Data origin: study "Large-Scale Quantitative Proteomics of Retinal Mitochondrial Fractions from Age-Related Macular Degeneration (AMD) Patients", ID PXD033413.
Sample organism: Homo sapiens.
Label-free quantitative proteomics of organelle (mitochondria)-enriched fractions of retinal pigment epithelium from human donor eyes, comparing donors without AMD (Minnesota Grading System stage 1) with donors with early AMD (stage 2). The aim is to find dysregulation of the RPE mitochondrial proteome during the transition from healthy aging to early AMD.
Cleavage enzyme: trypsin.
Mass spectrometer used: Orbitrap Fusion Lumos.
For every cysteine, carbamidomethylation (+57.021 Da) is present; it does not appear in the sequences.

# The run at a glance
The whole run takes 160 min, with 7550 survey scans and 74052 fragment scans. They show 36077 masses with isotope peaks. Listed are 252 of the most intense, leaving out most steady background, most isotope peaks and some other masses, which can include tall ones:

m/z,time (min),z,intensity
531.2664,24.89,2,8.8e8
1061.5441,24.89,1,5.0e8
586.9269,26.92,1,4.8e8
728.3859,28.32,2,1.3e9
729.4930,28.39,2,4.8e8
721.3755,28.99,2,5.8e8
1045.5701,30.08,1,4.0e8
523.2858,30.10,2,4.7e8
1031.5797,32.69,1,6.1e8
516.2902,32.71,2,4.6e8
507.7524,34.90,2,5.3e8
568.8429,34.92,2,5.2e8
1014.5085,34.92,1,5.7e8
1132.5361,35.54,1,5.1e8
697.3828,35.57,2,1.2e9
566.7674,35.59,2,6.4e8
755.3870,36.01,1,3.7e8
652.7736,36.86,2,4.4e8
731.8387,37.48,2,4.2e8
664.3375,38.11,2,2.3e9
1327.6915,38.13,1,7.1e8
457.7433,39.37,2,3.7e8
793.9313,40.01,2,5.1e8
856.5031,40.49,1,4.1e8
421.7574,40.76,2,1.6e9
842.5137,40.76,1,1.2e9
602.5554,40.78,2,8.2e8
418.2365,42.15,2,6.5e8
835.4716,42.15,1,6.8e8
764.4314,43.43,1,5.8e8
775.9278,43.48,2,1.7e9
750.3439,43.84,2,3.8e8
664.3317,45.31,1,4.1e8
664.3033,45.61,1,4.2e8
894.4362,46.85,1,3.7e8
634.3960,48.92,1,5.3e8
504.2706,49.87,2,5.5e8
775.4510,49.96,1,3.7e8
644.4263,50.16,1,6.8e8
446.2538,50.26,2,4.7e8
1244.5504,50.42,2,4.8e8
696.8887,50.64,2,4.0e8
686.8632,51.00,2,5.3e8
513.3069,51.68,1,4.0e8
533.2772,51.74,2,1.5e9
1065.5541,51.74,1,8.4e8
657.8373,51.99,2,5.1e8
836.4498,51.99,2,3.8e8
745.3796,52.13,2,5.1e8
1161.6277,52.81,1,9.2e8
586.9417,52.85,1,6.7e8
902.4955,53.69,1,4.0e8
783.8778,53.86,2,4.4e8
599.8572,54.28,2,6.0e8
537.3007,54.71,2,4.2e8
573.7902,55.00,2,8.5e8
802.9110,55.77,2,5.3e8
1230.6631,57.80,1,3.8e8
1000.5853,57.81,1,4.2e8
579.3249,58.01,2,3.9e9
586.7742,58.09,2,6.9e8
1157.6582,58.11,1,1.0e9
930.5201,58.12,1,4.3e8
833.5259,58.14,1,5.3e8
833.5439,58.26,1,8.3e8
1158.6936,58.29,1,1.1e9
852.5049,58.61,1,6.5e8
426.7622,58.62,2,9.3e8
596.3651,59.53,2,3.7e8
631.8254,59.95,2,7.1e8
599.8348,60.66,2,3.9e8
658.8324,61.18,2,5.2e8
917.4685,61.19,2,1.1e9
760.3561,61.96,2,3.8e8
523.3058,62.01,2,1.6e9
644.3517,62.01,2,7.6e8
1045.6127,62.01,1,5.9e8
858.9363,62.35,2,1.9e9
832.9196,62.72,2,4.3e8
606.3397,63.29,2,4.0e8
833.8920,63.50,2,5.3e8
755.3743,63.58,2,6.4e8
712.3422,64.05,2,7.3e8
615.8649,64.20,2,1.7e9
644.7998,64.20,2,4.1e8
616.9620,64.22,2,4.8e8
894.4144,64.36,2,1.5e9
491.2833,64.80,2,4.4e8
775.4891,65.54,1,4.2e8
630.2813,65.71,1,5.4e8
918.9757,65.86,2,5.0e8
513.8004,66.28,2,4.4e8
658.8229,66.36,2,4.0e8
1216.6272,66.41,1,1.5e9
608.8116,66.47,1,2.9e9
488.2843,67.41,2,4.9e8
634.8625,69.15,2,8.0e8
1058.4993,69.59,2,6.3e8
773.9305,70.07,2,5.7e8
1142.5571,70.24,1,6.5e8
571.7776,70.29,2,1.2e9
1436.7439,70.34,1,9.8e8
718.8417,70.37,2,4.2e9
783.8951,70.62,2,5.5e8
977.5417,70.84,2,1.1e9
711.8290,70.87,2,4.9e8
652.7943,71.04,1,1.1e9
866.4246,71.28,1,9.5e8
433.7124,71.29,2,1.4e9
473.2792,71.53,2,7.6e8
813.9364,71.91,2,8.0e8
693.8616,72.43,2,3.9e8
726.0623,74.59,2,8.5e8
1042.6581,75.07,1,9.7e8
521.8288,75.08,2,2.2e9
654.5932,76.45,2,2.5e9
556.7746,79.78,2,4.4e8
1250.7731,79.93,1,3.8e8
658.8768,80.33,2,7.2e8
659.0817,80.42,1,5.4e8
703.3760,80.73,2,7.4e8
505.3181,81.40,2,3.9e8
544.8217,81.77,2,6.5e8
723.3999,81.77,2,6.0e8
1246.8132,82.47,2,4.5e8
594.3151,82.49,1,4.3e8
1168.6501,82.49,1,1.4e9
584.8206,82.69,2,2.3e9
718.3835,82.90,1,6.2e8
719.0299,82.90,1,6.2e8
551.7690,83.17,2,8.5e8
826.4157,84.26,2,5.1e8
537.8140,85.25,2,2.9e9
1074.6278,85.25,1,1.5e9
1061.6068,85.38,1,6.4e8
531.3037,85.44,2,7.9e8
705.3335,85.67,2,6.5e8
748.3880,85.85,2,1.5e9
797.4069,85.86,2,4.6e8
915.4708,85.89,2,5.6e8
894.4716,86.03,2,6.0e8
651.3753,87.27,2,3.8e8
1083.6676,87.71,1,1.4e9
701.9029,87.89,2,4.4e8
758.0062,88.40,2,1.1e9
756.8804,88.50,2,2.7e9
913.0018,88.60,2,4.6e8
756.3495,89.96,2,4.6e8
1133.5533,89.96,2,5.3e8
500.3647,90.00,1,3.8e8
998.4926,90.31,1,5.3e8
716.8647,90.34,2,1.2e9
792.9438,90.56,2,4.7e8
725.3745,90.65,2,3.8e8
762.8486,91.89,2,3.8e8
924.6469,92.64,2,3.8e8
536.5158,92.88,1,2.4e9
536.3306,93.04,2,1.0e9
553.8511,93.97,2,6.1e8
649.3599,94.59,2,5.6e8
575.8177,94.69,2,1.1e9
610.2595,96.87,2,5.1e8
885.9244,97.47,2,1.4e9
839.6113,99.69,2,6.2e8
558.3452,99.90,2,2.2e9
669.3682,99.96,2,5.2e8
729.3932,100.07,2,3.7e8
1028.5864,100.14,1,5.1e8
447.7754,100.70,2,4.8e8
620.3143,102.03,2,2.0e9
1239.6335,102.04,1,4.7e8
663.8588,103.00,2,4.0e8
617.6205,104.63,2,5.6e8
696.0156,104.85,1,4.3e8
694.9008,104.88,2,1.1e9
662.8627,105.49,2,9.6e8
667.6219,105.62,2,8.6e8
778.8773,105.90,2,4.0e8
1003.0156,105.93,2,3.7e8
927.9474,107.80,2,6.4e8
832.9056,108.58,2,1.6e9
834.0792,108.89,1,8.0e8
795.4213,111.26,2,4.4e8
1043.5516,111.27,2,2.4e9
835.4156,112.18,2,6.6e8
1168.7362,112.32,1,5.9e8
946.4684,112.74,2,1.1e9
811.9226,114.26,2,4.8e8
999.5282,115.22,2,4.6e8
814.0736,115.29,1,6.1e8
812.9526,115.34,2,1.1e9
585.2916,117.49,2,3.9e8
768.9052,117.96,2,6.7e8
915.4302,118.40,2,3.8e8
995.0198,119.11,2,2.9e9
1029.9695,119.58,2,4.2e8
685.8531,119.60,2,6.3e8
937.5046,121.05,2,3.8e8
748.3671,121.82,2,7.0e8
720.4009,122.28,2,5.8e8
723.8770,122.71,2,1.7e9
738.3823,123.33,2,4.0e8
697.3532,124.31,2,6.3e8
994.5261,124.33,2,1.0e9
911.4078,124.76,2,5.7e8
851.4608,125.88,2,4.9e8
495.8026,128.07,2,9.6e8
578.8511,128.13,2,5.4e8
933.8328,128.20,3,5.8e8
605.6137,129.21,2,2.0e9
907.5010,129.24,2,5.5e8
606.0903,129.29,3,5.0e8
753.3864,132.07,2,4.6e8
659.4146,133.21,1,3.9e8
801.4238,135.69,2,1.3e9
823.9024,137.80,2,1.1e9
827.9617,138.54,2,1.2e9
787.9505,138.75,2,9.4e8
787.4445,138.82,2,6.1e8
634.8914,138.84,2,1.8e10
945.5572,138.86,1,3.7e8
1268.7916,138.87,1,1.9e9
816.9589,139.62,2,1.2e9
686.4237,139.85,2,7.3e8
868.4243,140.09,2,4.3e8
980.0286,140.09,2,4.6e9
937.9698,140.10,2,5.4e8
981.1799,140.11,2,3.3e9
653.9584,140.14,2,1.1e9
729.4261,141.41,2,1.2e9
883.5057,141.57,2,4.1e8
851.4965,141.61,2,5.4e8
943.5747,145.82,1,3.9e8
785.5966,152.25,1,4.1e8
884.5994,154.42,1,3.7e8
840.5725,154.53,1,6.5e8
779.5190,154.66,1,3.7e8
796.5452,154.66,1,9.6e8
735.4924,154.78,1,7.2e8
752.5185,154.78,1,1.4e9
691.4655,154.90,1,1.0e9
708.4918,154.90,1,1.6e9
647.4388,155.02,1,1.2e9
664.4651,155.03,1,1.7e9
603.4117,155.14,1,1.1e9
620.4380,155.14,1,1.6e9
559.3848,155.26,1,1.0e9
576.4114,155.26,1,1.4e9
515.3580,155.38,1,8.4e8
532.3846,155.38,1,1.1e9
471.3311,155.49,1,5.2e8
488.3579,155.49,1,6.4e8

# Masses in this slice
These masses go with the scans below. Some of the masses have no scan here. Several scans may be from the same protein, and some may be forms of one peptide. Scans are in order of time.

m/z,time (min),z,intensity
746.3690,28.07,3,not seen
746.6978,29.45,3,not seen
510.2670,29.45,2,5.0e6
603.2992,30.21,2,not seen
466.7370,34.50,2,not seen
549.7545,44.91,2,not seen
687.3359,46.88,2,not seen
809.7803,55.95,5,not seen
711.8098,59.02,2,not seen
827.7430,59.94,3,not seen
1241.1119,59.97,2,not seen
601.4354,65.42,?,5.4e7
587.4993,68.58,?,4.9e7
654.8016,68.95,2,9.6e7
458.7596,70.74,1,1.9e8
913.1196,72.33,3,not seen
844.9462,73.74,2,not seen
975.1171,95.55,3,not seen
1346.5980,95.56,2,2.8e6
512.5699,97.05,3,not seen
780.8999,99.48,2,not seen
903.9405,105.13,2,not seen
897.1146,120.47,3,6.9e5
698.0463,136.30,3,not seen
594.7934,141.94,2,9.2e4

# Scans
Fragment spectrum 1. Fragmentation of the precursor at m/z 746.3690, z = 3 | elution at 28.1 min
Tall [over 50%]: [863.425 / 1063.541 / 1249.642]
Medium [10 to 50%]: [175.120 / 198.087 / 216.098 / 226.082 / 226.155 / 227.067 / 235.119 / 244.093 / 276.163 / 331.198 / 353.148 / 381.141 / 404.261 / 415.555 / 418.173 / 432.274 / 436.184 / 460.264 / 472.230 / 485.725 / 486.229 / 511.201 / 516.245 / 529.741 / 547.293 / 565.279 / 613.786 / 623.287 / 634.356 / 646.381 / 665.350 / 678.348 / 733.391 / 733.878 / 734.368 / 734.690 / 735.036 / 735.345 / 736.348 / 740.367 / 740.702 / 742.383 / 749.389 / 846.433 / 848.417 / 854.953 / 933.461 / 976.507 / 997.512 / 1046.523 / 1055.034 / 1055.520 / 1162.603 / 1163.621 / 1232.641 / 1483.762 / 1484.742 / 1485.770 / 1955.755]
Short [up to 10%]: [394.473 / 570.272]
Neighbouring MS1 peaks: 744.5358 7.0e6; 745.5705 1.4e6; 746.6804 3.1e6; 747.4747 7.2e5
Putative peptide: QDGPMPKPHSVSLNDTETRK, probability 99%
Fragment annotation:
216.098,a2
226.082,b2-H2O
226.155,int(PK)
227.067,b2-NH3
235.119,int(PH)
244.093,b2
381.141,b4-NH3
404.261,y3
485.725,b9-H2O^2
486.229,b9-NH3^2
511.201,b5-H2O
529.741,b10-NH3^2
634.356,y5
733.878,y13-NH3^2
736.348,b7-H2O
740.367,precursor-H2O^3
740.702,precursor-NH3^3
742.383,y13^2
749.389,y6
846.433,y15-NH3^2
854.953,y15^2
863.425,y7
976.507,y8
997.512,y18^2
1046.523,y9-NH3
1055.034,y19^2
1063.541,y9
1162.603,y10
1249.642,y11
1483.762,y13

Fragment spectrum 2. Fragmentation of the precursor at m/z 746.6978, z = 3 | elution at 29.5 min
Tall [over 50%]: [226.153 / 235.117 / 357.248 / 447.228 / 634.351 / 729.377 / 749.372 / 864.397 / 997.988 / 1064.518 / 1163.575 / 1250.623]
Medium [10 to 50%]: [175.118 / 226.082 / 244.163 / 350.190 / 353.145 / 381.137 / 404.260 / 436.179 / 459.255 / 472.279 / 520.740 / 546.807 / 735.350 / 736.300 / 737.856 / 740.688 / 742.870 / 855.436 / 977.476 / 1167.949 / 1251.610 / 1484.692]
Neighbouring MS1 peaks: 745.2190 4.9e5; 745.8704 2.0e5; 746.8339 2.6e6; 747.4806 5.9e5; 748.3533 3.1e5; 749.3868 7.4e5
Compared with scan 1, this peptide measures about 0.99 Da heavier. Recurring here: that scan's y3, y5 and y6. Shifted by that mass: scan 1's y7 to 864.397, y8 to 977.476, y9 to 1064.518, y10 to 1163.575, y11 to 1250.623.
Putative peptide: QDGPMPKPHSVSLN[Deamidated]DTETRK, probability 99%
Fragment annotation:
226.082,b2-H2O
226.153,int(PK)
235.117,int(PH)
381.137,b4-NH3
404.260,y3
634.351,y5
740.688,precursor-H2O^3
742.870,y13^2
749.372,y6
855.436,y15^2
864.397,y7
977.476,y8
997.988,y18^2
1064.518,y9
1163.575,y10
1250.623,y11
1484.692,y13

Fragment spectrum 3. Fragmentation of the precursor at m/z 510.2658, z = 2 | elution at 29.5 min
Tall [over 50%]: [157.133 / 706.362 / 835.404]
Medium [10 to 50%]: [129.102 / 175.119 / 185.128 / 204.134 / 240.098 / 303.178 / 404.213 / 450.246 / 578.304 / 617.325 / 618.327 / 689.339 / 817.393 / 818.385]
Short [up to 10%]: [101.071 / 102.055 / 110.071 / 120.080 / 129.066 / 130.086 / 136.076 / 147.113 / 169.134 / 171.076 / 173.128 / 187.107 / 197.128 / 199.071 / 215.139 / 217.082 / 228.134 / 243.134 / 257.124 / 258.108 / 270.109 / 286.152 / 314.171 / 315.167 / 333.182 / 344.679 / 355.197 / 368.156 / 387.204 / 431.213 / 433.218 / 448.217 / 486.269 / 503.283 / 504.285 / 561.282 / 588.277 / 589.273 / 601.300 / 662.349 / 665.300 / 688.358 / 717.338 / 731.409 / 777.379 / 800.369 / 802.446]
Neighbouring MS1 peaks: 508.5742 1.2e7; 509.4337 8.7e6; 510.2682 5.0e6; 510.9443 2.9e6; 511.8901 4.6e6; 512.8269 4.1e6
Putative peptide: ALEQQFQR, probability 99%
Fragment annotation:
101.071,imm. Q
102.055,imm. E
120.080,imm. F
157.133,a2
175.119,y1
185.128,b2
215.139,int(LE-CO)
240.098,int(EQ-H2O)
243.134,int(LE)
257.124,int(QQ)
258.108,int(EQ)
286.152,y2-NH3
303.178,y2
314.171,b3
433.218,y3-NH3
450.246,y3
561.282,y4-NH3
578.304,y4
689.339,y5-NH3
706.362,y5
817.393,y6-H2O
818.385,y6-NH3
835.404,y6

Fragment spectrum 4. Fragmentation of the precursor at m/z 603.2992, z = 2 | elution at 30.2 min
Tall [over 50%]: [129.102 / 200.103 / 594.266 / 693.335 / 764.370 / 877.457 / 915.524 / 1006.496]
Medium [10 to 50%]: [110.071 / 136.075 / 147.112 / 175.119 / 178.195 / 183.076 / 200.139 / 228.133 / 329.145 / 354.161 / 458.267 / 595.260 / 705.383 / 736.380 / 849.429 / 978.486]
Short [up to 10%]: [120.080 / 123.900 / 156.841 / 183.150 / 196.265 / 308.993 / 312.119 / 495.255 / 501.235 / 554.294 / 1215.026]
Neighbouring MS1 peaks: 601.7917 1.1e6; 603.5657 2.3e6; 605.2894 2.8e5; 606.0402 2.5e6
Putative peptide: AQELAVSTCAR, probability 99%
Fragment annotation:
175.119,y1
183.076,b2-NH3
200.103,b2
312.119,b3-NH3
329.145,b3
495.255,b5-H2O
594.266,y5
693.335,y6
764.370,y7
877.457,y8
1006.496,y9

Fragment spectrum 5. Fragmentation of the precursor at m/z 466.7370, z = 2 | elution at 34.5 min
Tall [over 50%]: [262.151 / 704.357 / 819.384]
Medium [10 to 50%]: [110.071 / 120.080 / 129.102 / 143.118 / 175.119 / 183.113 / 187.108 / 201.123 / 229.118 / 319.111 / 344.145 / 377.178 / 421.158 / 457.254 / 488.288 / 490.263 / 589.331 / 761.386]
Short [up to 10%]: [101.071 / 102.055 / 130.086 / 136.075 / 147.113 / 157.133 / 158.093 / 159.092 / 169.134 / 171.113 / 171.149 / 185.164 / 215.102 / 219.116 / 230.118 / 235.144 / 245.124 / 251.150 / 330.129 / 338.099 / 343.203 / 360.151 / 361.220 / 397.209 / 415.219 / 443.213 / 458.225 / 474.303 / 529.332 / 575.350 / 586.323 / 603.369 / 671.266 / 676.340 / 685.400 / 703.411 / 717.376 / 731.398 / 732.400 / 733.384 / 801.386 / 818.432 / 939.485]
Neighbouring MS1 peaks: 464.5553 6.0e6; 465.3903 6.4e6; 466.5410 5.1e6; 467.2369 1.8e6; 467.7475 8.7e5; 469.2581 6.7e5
Putative peptide: IDDVIDSR, probability 99%
Fragment annotation:
158.093,y1-NH3
175.119,y1
187.108,int(DV-CO)
201.123,a2
215.102,int(DV)
229.118,b2
245.124,y2-NH3
262.151,y2
330.129,int(DDV)
344.145,b3
360.151,y3-NH3
377.178,y3
415.219,a4
443.213,b4
458.225,precursor-NH3^2
490.263,y4
589.331,y5
704.357,y6
819.384,y7

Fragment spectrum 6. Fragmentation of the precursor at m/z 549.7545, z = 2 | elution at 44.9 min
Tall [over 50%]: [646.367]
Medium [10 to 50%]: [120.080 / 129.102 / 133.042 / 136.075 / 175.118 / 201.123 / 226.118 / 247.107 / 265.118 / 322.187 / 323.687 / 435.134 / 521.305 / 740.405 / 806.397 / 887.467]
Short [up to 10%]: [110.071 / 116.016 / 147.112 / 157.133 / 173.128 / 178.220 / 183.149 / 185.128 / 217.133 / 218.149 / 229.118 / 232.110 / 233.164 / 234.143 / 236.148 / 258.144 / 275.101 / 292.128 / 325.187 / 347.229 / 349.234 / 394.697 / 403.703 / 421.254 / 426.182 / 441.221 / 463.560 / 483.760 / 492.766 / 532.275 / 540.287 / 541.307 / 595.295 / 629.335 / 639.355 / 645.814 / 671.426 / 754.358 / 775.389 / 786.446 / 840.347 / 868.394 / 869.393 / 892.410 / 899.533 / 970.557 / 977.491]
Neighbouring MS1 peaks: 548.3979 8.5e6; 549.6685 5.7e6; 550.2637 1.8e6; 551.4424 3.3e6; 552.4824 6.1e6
Putative peptide: EYCPQVFR, probability 99%
Fragment annotation:
120.080,imm. F
133.042,imm. C(cam)
136.075,imm. Y
175.118,y1
226.118,int(PQ)
265.118,a2
275.101,b2-H2O
322.187,y2
323.687,y5^2
325.187,int(PQV)
403.703,y6^2
421.254,y3
435.134,b3-H2O
629.335,y5-NH3
646.367,y5
806.397,y6

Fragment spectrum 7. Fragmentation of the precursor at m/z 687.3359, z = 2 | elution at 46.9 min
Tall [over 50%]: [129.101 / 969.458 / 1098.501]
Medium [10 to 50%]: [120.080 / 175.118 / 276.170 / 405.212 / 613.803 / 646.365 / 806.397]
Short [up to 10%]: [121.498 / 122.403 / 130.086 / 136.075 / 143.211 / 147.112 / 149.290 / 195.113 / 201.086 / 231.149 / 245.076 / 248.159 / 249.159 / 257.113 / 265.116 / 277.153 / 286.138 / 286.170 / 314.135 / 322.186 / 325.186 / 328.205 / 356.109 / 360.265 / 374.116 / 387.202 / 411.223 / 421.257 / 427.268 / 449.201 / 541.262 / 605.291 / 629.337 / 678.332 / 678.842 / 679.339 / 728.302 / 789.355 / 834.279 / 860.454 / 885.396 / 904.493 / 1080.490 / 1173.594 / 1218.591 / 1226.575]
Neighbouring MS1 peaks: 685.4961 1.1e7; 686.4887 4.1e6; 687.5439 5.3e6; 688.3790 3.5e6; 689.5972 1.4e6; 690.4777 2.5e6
Compared with scan 6, the neutral mass is about 275.16 Da heavier. Shared peaks include scan 6's y1, y2, y3, y5 and y6.
Putative peptide: FKEYCPQVFR, probability 99%
Fragment annotation:
120.080,imm. F
136.075,imm. Y
175.118,y1
276.170,b2
322.186,y2
325.186,int(PQV)
387.202,b3-H2O
405.212,b3
421.257,y3
605.291,y9-NH3^2
613.803,y9^2
629.337,y5-NH3
646.365,y5
678.332,precursor-H2O^2
728.302,b5
806.397,y6
969.458,y7
1080.490,y8-H2O
1098.501,y8

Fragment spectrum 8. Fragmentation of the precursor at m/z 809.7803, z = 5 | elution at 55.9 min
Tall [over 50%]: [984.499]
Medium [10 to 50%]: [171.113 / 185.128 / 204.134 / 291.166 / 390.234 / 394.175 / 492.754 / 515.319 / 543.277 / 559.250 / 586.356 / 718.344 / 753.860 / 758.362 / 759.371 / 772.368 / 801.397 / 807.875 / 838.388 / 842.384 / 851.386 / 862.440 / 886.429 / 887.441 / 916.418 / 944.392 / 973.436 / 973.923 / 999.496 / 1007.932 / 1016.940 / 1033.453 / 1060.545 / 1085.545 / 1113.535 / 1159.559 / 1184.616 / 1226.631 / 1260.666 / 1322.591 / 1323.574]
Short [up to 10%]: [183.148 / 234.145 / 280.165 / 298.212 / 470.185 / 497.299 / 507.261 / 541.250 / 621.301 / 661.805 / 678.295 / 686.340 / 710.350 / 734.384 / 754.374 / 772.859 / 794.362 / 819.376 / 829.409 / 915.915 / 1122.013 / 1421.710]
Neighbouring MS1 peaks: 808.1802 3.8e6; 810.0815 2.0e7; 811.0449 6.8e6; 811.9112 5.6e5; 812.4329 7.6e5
Putative peptide: KHEEVSQFKEEGDASEDSPLSSASSQAVTPDEQPTLGK, probability 90%
Fragment annotation:
171.113,int(AV)
204.134,y2
470.185,int(PDEQ)
492.754,y9^2
515.319,y5
543.277,y10^2
678.295,b18^3
686.340,b11^2
710.350,b6
772.368,b13^2
807.875,b14^2
842.384,b15-H2O^2
851.386,b15^2
887.441,y8
915.915,b16^2
916.418,b16^2 13C
973.436,b17^2
984.499,y9
1007.932,b18-H2O^2
1016.940,b18^2
1085.545,y10
1122.013,b20^2
1184.616,y11
1322.591,b25-H2O^2
Apparently also in the isolation window: TPCTVSCNIPVVSGK/2 at m/z 809.90, with y3 291.166, y4 390.234, b5 559.250, y6 586.356, y10 1060.545, y12 1260.666

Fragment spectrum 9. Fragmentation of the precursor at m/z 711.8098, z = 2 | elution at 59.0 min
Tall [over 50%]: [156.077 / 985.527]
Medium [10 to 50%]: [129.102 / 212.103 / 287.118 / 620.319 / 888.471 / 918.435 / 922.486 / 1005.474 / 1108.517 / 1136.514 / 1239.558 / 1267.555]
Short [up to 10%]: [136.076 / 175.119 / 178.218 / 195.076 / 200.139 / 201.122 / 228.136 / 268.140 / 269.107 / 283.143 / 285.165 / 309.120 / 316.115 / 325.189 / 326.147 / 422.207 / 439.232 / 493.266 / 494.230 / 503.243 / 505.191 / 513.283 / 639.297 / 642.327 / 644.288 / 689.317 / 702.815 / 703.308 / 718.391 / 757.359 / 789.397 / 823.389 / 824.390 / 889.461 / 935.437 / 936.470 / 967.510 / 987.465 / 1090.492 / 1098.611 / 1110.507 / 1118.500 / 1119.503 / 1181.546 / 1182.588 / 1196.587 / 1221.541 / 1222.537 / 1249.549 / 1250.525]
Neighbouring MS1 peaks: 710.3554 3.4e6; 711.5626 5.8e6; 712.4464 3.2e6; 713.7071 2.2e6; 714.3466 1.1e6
Putative peptide: QRIDEFESMMH, probability 99%
Fragment annotation:
156.077,y1
268.140,b2-NH3
269.107,y2-H2O
285.165,b2
287.118,y2
494.230,b8-H2O^2
503.243,b8^2
505.191,y4
513.283,b4
642.327,b5
702.815,precursor-H2O^2
703.308,precursor-NH3^2
789.397,b6
918.435,b7
987.465,b8-H2O
1005.474,b8
1108.517,a9
1118.500,b9-H2O
1119.503,b9-NH3
1136.514,b9
1239.558,a10
1249.549,b10-H2O
1250.525,b10-NH3
1267.555,b10

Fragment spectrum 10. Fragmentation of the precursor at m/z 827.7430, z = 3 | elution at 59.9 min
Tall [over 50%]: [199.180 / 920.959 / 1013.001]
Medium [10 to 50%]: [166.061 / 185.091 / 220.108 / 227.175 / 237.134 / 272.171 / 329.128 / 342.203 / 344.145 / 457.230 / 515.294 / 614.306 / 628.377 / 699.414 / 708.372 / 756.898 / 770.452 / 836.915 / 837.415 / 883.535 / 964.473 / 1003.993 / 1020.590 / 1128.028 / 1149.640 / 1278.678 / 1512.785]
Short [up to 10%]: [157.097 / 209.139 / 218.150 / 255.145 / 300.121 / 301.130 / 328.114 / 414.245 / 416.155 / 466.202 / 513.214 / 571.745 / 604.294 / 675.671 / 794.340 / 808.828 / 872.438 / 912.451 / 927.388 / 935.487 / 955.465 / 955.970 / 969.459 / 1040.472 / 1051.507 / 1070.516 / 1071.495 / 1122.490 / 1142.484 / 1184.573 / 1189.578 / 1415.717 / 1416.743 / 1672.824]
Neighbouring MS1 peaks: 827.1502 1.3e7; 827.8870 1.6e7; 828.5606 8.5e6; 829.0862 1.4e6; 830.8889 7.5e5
Putative peptide: ILDDPSPACPHEEHLAALTAAPR, probability 99%
Fragment annotation:
157.097,int(PS-CO)
185.091,int(PS)
199.180,a2
227.175,b2
255.145,y2-NH3
272.171,y2
300.121,int(DPS)
328.114,int(DDP)
329.128,int(PAC)
342.203,b3
344.145,int(LDD)
414.245,y4
457.230,b4
513.214,int(PSPAC)
515.294,y5
628.377,y6
699.414,y7
708.372,y13^2
756.898,y14^2
770.452,y8
836.915,y15^2
837.415,y15^2 13C
872.438,y16^2
883.535,y9
912.451,y17-NH3^2
920.959,y17^2
955.465,y18-H2O^2
955.970,y18-NH3^2
964.473,y18^2
1003.993,y19-H2O^2
1013.001,y19^2
1020.590,y10
1070.516,y20^2
1128.028,y21^2
1149.640,y11
1184.573,y22^2
1278.678,y12
1512.785,y14
1672.824,y15

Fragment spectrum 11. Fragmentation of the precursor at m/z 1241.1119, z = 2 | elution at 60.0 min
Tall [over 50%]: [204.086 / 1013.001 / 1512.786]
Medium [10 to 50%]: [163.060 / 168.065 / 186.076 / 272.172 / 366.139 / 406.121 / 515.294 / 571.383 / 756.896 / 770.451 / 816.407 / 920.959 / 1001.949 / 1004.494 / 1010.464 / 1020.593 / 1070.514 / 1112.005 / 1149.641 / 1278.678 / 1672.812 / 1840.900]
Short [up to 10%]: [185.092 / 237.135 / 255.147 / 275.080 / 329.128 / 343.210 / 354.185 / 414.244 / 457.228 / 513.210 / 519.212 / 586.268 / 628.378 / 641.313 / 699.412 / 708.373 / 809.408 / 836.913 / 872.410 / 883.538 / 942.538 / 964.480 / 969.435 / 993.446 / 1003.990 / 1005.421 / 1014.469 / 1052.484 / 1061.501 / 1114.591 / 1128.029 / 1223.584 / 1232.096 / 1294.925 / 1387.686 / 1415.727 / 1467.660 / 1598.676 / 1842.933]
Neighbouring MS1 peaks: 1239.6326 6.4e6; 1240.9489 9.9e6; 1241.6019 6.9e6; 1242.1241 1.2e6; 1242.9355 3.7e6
The same neutral mass as scan 10, at another charge and at about the same time. The peaks in common include that scan's y14^2, y15, y15^2, y17^2, y18^2, y19^2, y20^2 and y21^2.
Putative peptide: ILDDPSPACPHEEHLAALTAAPR, probability 99%
Fragment annotation:
185.092,int(PS)
255.147,y2-NH3
272.172,y2
329.128,int(PAC)
343.210,y3
414.244,y4
457.228,b4
513.210,int(PSPAC)
515.294,y5
628.378,y6
641.313,b6
699.412,y7
708.373,y13^2
756.896,y14^2
770.451,y8
809.408,b8
836.913,y15^2
883.538,y9
920.959,y17^2
964.480,y18^2
969.435,b9
1003.990,y19-H2O^2
1004.494,y19-NH3^2
1013.001,y19^2
1020.593,y10
1061.501,y20-H2O^2
1070.514,y20^2
1128.029,y21^2
1149.641,y11
1232.096,precursor-H2O^2
1278.678,y12
1415.727,y13
1512.786,y14
1598.676,b14
1672.812,y15
1840.900,y17

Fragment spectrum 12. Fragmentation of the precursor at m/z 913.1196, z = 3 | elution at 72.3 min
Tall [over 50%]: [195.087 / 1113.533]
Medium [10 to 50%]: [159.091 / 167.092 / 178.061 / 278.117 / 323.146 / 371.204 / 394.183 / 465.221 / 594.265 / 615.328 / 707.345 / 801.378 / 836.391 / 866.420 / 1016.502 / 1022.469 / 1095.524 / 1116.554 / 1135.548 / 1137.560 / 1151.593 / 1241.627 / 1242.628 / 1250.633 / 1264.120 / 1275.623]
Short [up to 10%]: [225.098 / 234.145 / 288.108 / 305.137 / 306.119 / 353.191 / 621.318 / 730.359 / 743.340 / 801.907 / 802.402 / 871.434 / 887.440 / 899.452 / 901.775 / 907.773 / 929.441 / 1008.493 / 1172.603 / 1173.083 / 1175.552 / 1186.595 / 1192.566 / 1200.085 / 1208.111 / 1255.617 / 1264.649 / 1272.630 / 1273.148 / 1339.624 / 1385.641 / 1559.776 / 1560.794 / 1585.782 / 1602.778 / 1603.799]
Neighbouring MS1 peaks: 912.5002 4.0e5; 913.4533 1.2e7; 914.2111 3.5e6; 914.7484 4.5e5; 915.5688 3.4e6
Putative peptide: GHQAAEIEWLGFR[Deamidated]KPSQADMLHSK, probability 90%
Fragment annotation:
159.091,imm. W
167.092,a2
195.087,b2
225.098,int(HS)
234.145,y2
305.137,b3-H2O
306.119,b3-NH3
323.146,b3
353.191,y3-H2O
371.204,y3
394.183,b4
465.221,b5
594.265,b6
615.328,y5
621.318,y11^2
707.345,b7
730.359,y6
801.907,y14^2
802.402,y14^2 13C
836.391,b8
929.441,y8
1022.469,b9
1095.524,y10-H2O
1113.533,y10
1135.548,b10
1172.603,y20^2
1175.552,b11-NH3
1192.566,b11
1208.111,y21^2
1241.627,y11
1242.628,y11 13C
1585.782,y14-NH3

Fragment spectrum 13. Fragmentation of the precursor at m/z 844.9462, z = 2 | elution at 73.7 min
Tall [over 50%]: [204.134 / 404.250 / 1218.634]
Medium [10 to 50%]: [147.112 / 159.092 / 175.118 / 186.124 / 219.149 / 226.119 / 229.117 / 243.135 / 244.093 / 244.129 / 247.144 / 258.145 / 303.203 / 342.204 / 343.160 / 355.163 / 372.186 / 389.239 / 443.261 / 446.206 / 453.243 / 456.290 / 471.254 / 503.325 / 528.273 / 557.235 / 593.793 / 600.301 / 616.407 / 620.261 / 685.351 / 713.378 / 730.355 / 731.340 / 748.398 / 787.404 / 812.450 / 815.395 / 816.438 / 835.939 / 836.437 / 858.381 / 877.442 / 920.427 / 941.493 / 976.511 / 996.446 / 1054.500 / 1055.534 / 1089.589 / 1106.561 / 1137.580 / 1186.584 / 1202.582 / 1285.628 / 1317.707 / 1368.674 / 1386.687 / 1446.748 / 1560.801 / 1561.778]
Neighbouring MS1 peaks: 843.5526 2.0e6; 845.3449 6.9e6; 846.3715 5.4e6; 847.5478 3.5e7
Putative peptide: KDQVELVENMVTVGK, probability 99%
Fragment annotation:
147.112,y1
186.124,y2-H2O
204.134,y2
226.119,b2-H2O
229.117,int(VE)
243.135,int(EL)
244.093,int(DQ)
244.129,b2
258.145,int(TVG)
303.203,y3
342.204,int(VEL)
343.160,int(DQV)
355.163,b3-NH3
372.186,b3
404.250,y4
443.261,a4
446.206,int(NMVT)
453.243,b4-H2O
471.254,b4
503.325,y5
528.273,b9^2
593.793,b10^2
600.301,b5
713.378,b6
748.398,y7
812.450,b7
835.939,precursor-H2O^2
836.437,precursor-NH3^2
877.442,y8
941.493,b8
976.511,y9
1055.534,b9
1089.589,y10
1186.584,b10
1218.634,y11
1285.628,b11
1317.707,y12
1368.674,b12-H2O
1386.687,b12
1560.801,y14

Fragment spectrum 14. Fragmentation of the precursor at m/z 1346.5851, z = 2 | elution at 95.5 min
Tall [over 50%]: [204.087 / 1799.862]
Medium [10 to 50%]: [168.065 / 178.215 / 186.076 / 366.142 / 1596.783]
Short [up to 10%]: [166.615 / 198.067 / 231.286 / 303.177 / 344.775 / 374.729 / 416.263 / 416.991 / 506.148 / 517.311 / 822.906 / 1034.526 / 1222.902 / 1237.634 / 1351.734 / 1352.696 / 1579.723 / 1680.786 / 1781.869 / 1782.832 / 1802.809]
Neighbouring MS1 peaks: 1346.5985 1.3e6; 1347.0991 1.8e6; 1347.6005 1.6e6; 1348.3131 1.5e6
Putative peptide: DMSDGFISN[Glycan:HexNAc3Hex3]LTIQR, probability 90%
Fragment annotation:
168.065,oxonium HexNAc-2H2O
186.076,oxonium HexNAc-H2O
204.087,oxonium HexNAc
303.177,y2
366.142,oxonium HexHexNAc
416.263,y3
506.148,b5
517.311,y4
1596.783,Y0
1799.862,Y1

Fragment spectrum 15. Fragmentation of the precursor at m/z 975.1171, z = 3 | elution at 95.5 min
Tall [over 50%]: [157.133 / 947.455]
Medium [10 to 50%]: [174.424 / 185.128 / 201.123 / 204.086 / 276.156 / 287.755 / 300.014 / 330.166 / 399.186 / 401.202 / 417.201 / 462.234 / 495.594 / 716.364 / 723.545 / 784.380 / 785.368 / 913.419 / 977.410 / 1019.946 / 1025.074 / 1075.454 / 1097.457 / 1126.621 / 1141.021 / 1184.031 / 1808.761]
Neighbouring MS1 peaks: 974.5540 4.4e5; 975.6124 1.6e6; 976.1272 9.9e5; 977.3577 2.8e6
Putative peptide: AITDLSLQETSADEMTFREGHQ[Deamidated]WEK, probability 35% / AITDLSLQ[Deamidated]ETSADEMTFREGHQWEK, probability 25%
Fragment annotation under the best match:
157.133,a2
185.128,b2
276.156,y2
330.166,int(ITD)
401.202,b4
417.201,int(TDLS)
462.234,y3
785.368,y6

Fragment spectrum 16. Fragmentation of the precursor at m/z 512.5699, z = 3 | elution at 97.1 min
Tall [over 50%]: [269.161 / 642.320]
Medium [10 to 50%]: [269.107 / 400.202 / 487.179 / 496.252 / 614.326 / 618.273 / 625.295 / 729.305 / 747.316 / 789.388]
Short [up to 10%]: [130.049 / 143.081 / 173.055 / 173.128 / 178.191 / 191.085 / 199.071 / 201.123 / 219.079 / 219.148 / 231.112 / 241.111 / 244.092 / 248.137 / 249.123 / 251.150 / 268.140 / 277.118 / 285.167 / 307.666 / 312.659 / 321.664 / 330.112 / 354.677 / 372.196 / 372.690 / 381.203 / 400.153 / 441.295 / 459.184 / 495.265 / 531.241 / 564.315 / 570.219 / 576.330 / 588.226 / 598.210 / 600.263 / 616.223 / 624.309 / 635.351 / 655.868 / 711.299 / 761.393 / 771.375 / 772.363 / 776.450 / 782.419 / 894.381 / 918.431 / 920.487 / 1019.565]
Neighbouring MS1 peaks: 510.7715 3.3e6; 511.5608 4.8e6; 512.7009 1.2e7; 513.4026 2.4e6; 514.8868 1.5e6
Against scan 9, the neutral mass is about 113.08 Da heavier. Shared peaks include scan 9's b2, b5, b6 and b7. Moved by the same mass: scan 9's y1 to 269.161 (y2 here), y2 to 400.202 (y3 here), y4 to 618.273 (y5 here).
Putative peptide: QRIDEFESMMHL, probability 99%
Fragment annotation:
191.085,int(SM-CO)
219.079,int(SM)
241.111,int(MH-CO)
248.137,b4-H2O^2
249.123,int(EF-CO)
251.150,y2-H2O
268.140,b2-NH3
269.107,int(MH)
269.161,y2
277.118,int(EF)
285.167,b2
312.659,b5-H2O^2
321.664,b5^2
400.202,y3
487.179,int(SMMH)
495.265,b4-H2O
496.252,b4-NH3
531.241,y4
600.263,y5-H2O
614.326,a5
618.273,y5
624.309,b5-H2O
625.295,b5-NH3
642.320,b5
729.305,y6-H2O
747.316,y6
761.393,a6
771.375,b6-H2O
772.363,b6-NH3
789.388,b6
894.381,y7
918.431,b7
Apparently also in the isolation window: DGAFAEFLR/2 at m/z 513.26, with b2 173.055, b3 244.092, y4 564.315, y5 635.351, y6 782.419

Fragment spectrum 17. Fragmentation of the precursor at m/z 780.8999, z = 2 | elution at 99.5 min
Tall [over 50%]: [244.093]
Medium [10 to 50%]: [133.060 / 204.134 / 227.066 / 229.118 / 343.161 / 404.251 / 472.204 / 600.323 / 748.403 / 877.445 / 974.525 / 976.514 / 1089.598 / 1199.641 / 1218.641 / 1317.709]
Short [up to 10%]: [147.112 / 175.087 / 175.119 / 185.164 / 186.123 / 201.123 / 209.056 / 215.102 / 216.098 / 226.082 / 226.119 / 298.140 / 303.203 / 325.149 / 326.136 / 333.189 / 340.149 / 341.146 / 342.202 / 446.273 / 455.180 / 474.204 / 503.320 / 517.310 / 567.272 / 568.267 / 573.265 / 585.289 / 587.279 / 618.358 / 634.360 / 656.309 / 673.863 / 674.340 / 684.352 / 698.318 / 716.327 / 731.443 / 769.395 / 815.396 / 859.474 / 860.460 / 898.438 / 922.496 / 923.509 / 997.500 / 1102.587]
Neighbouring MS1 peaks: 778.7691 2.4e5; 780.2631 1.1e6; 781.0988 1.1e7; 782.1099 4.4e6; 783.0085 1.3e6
Against scan 13, this peptide measures about 128.09 Da lighter. Shared peaks include that scan's y4, y5, y7, y8, y9, y10, y11 and y12. Shifted by that mass: scan 13's b3 to 244.093 (b2 here), b4 to 343.161 (b3 here), b5 to 472.204 (b4 here), b6 to 585.289 (b5 here), b7 to 684.352 (b6 here).
Putative peptide: DQVELVENMVTVGK, probability 99%
Fragment annotation:
147.112,y1
186.123,y2-H2O
201.123,int(VT)
204.134,y2
216.098,a2
226.082,b2-H2O
227.066,b2-NH3
229.118,int(VE)
244.093,b2
303.203,y3
325.149,b3-H2O
326.136,b3-NH3
342.202,int(VEL)
343.161,b3
404.251,y4
455.180,b4-NH3
472.204,b4
474.204,int(VENM)
503.320,y5
567.272,b5-H2O
568.267,b5-NH3
585.289,b5
634.360,y6
684.352,b6
748.403,y7
877.445,y8
976.514,y9
1089.598,y10
1218.641,y11
1317.709,y12

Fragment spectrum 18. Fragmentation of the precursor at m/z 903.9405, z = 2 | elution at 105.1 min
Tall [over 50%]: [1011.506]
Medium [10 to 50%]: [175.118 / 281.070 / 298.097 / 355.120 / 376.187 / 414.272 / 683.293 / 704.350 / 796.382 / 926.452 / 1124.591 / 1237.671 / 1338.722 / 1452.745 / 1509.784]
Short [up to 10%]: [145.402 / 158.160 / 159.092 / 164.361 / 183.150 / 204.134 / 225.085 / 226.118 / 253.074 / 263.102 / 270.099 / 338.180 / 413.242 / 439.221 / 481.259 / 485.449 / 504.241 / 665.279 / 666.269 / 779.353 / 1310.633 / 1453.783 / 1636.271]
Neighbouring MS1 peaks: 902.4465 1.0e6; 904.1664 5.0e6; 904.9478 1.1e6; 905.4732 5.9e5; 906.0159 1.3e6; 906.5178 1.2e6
Putative peptide: CHGNTLLPQFLGMYR, probability 99%
Fragment annotation:
175.118,y1
226.118,int(PQ)
270.099,a2
298.097,b2
338.180,y2
355.120,b3
665.279,b6-H2O
666.269,b6-NH3
683.293,b6
779.353,b7-NH3
796.382,b7
1011.506,y8
1124.591,y9
1237.671,y10
1338.722,y11
1509.784,y13

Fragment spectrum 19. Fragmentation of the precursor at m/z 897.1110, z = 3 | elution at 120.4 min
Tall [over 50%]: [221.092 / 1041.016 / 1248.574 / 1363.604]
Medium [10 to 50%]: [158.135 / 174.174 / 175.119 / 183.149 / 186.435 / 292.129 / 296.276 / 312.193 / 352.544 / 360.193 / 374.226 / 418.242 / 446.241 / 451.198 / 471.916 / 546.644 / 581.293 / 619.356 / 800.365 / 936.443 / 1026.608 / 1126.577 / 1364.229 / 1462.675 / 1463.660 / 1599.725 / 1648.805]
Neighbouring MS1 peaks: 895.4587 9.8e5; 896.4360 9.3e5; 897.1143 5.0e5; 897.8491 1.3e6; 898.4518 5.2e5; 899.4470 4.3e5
Putative peptide: YGAFGLPITVAHVDGQTHMLFGSDR, probability 90%
Fragment annotation:
175.119,y1
221.092,b2
292.129,b3
312.193,int(PIT)
619.356,int(PITVAH)
800.365,y14^2
1041.016,y19^2
1248.574,y11
1363.604,y12
1462.675,y13
1599.725,y14

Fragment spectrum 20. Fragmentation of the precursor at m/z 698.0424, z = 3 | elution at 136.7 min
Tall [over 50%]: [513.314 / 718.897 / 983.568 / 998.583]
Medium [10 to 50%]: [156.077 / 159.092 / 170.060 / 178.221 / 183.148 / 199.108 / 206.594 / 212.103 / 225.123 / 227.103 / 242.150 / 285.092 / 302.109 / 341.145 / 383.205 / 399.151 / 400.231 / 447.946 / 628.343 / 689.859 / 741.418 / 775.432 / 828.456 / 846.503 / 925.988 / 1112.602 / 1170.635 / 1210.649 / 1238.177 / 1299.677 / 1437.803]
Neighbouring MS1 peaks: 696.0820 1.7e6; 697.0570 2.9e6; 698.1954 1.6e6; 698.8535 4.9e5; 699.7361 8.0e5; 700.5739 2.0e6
Putative peptide: LQWDLPDQIHSSISLALR, probability 90%
Fragment annotation:
159.092,imm. W
225.123,b2-NH3
242.150,b2
341.145,int(PDQ)
400.231,a3
718.897,y13^2
775.432,y14^2
846.503,y8
925.988,y16^2
983.568,y9

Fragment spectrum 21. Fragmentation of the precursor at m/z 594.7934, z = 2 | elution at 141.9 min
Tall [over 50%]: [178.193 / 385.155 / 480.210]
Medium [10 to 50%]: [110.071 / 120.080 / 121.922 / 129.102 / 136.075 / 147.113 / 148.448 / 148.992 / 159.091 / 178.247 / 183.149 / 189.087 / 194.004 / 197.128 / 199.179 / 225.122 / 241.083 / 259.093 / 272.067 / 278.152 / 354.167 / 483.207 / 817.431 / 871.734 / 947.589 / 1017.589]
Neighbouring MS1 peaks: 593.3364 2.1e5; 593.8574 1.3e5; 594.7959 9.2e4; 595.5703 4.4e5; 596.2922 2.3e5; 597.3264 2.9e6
Putative peptide: [Gln->pyro-Glu]-QLEELLSDMK, probability 99%
Fragment annotation:
129.102,y1-H2O
147.113,y1
197.128,a2
225.122,b2
278.152,y2
354.167,b3
480.210,y4
483.207,b4

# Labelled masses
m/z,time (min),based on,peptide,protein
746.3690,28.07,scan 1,QDGPMPKPHSVSLNDTETRK,VAPA
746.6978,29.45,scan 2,QDGPMPKPHSVSLN[Deamidated]DTETRK,VAPA
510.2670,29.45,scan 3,ALEQQFQR,CPT1C
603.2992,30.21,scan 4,AQELAVSTCAR,RGS9BP
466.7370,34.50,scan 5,IDDVIDSR,GALNT11
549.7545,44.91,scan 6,EYCPQVFR,PIP4K2C
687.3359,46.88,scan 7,FKEYCPQVFR,PIP4K2C
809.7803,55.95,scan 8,KHEEVSQFKEEGDASEDSPLSSASSQAVTPDEQPTLGK,ERMN
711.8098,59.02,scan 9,QRIDEFESMMH,ERMN
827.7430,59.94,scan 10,ILDDPSPACPHEEHLAALTAAPR,CPT1C
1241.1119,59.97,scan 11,ILDDPSPACPHEEHLAALTAAPR,CPT1C
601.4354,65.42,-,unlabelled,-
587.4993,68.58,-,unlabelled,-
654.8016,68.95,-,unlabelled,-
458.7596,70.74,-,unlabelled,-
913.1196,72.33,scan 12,GHQAAEIEWLGFR[Deamidated]KPSQADMLHSK,ERMN
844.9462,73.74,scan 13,KDQVELVENMVTVGK,HINT3
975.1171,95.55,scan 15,AITDLSLQETSADEMTFREGHQ[Deamidated]WEK (only a guess),"ERMN, if the peptide is right"
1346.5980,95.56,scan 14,DMSDGFISN[Glycan:HexNAc3Hex3]LTIQR,P4HA1
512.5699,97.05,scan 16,QRIDEFESMMHL,ERMN
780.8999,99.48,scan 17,DQVELVENMVTVGK,HINT3
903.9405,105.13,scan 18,CHGNTLLPQFLGMYR,PIP4K2C (or a close relative)
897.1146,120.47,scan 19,YGAFGLPITVAHVDGQTHMLFGSDR,GSTK1
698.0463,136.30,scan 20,LQWDLPDQIHSSISLALR,CPT1C
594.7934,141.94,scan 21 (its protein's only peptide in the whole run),[Gln->pyro-Glu]-QLEELLSDMK,CHD5 (or a close relative) (rests on one peptide)

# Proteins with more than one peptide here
- Scans 3, 10, 11 and 20: 3 peptides of Palmitoyl thioesterase CPT1C (CPT1C, Q8TCG5). These scans cover residues 357-387 and 515-532 of its 803 residues.
- Scans 6, 7 and 18: 3 peptides of Phosphatidylinositol 5-phosphate 4-kinase type-2 gamma (PIP4K2C, Q8TBX8). These scans cover residues 100-109 and 176-190 of its 421 residues. 1 of the peptides could also come from a close relative.
- Scans 8, 9, 12 and 16: 4 peptides of Ermin (ERMN, Q8TAM6). These scans cover residues 151-174, 209-246 and 273-284 of its 284 residues. Scan 15 may belong here too.
- Scans 13 and 17: 2 peptides of Adenosine 5'-monophosphoramidase HINT3 (HINT3, Q9NQE9). These scans cover residues 101-115 of its 182 residues.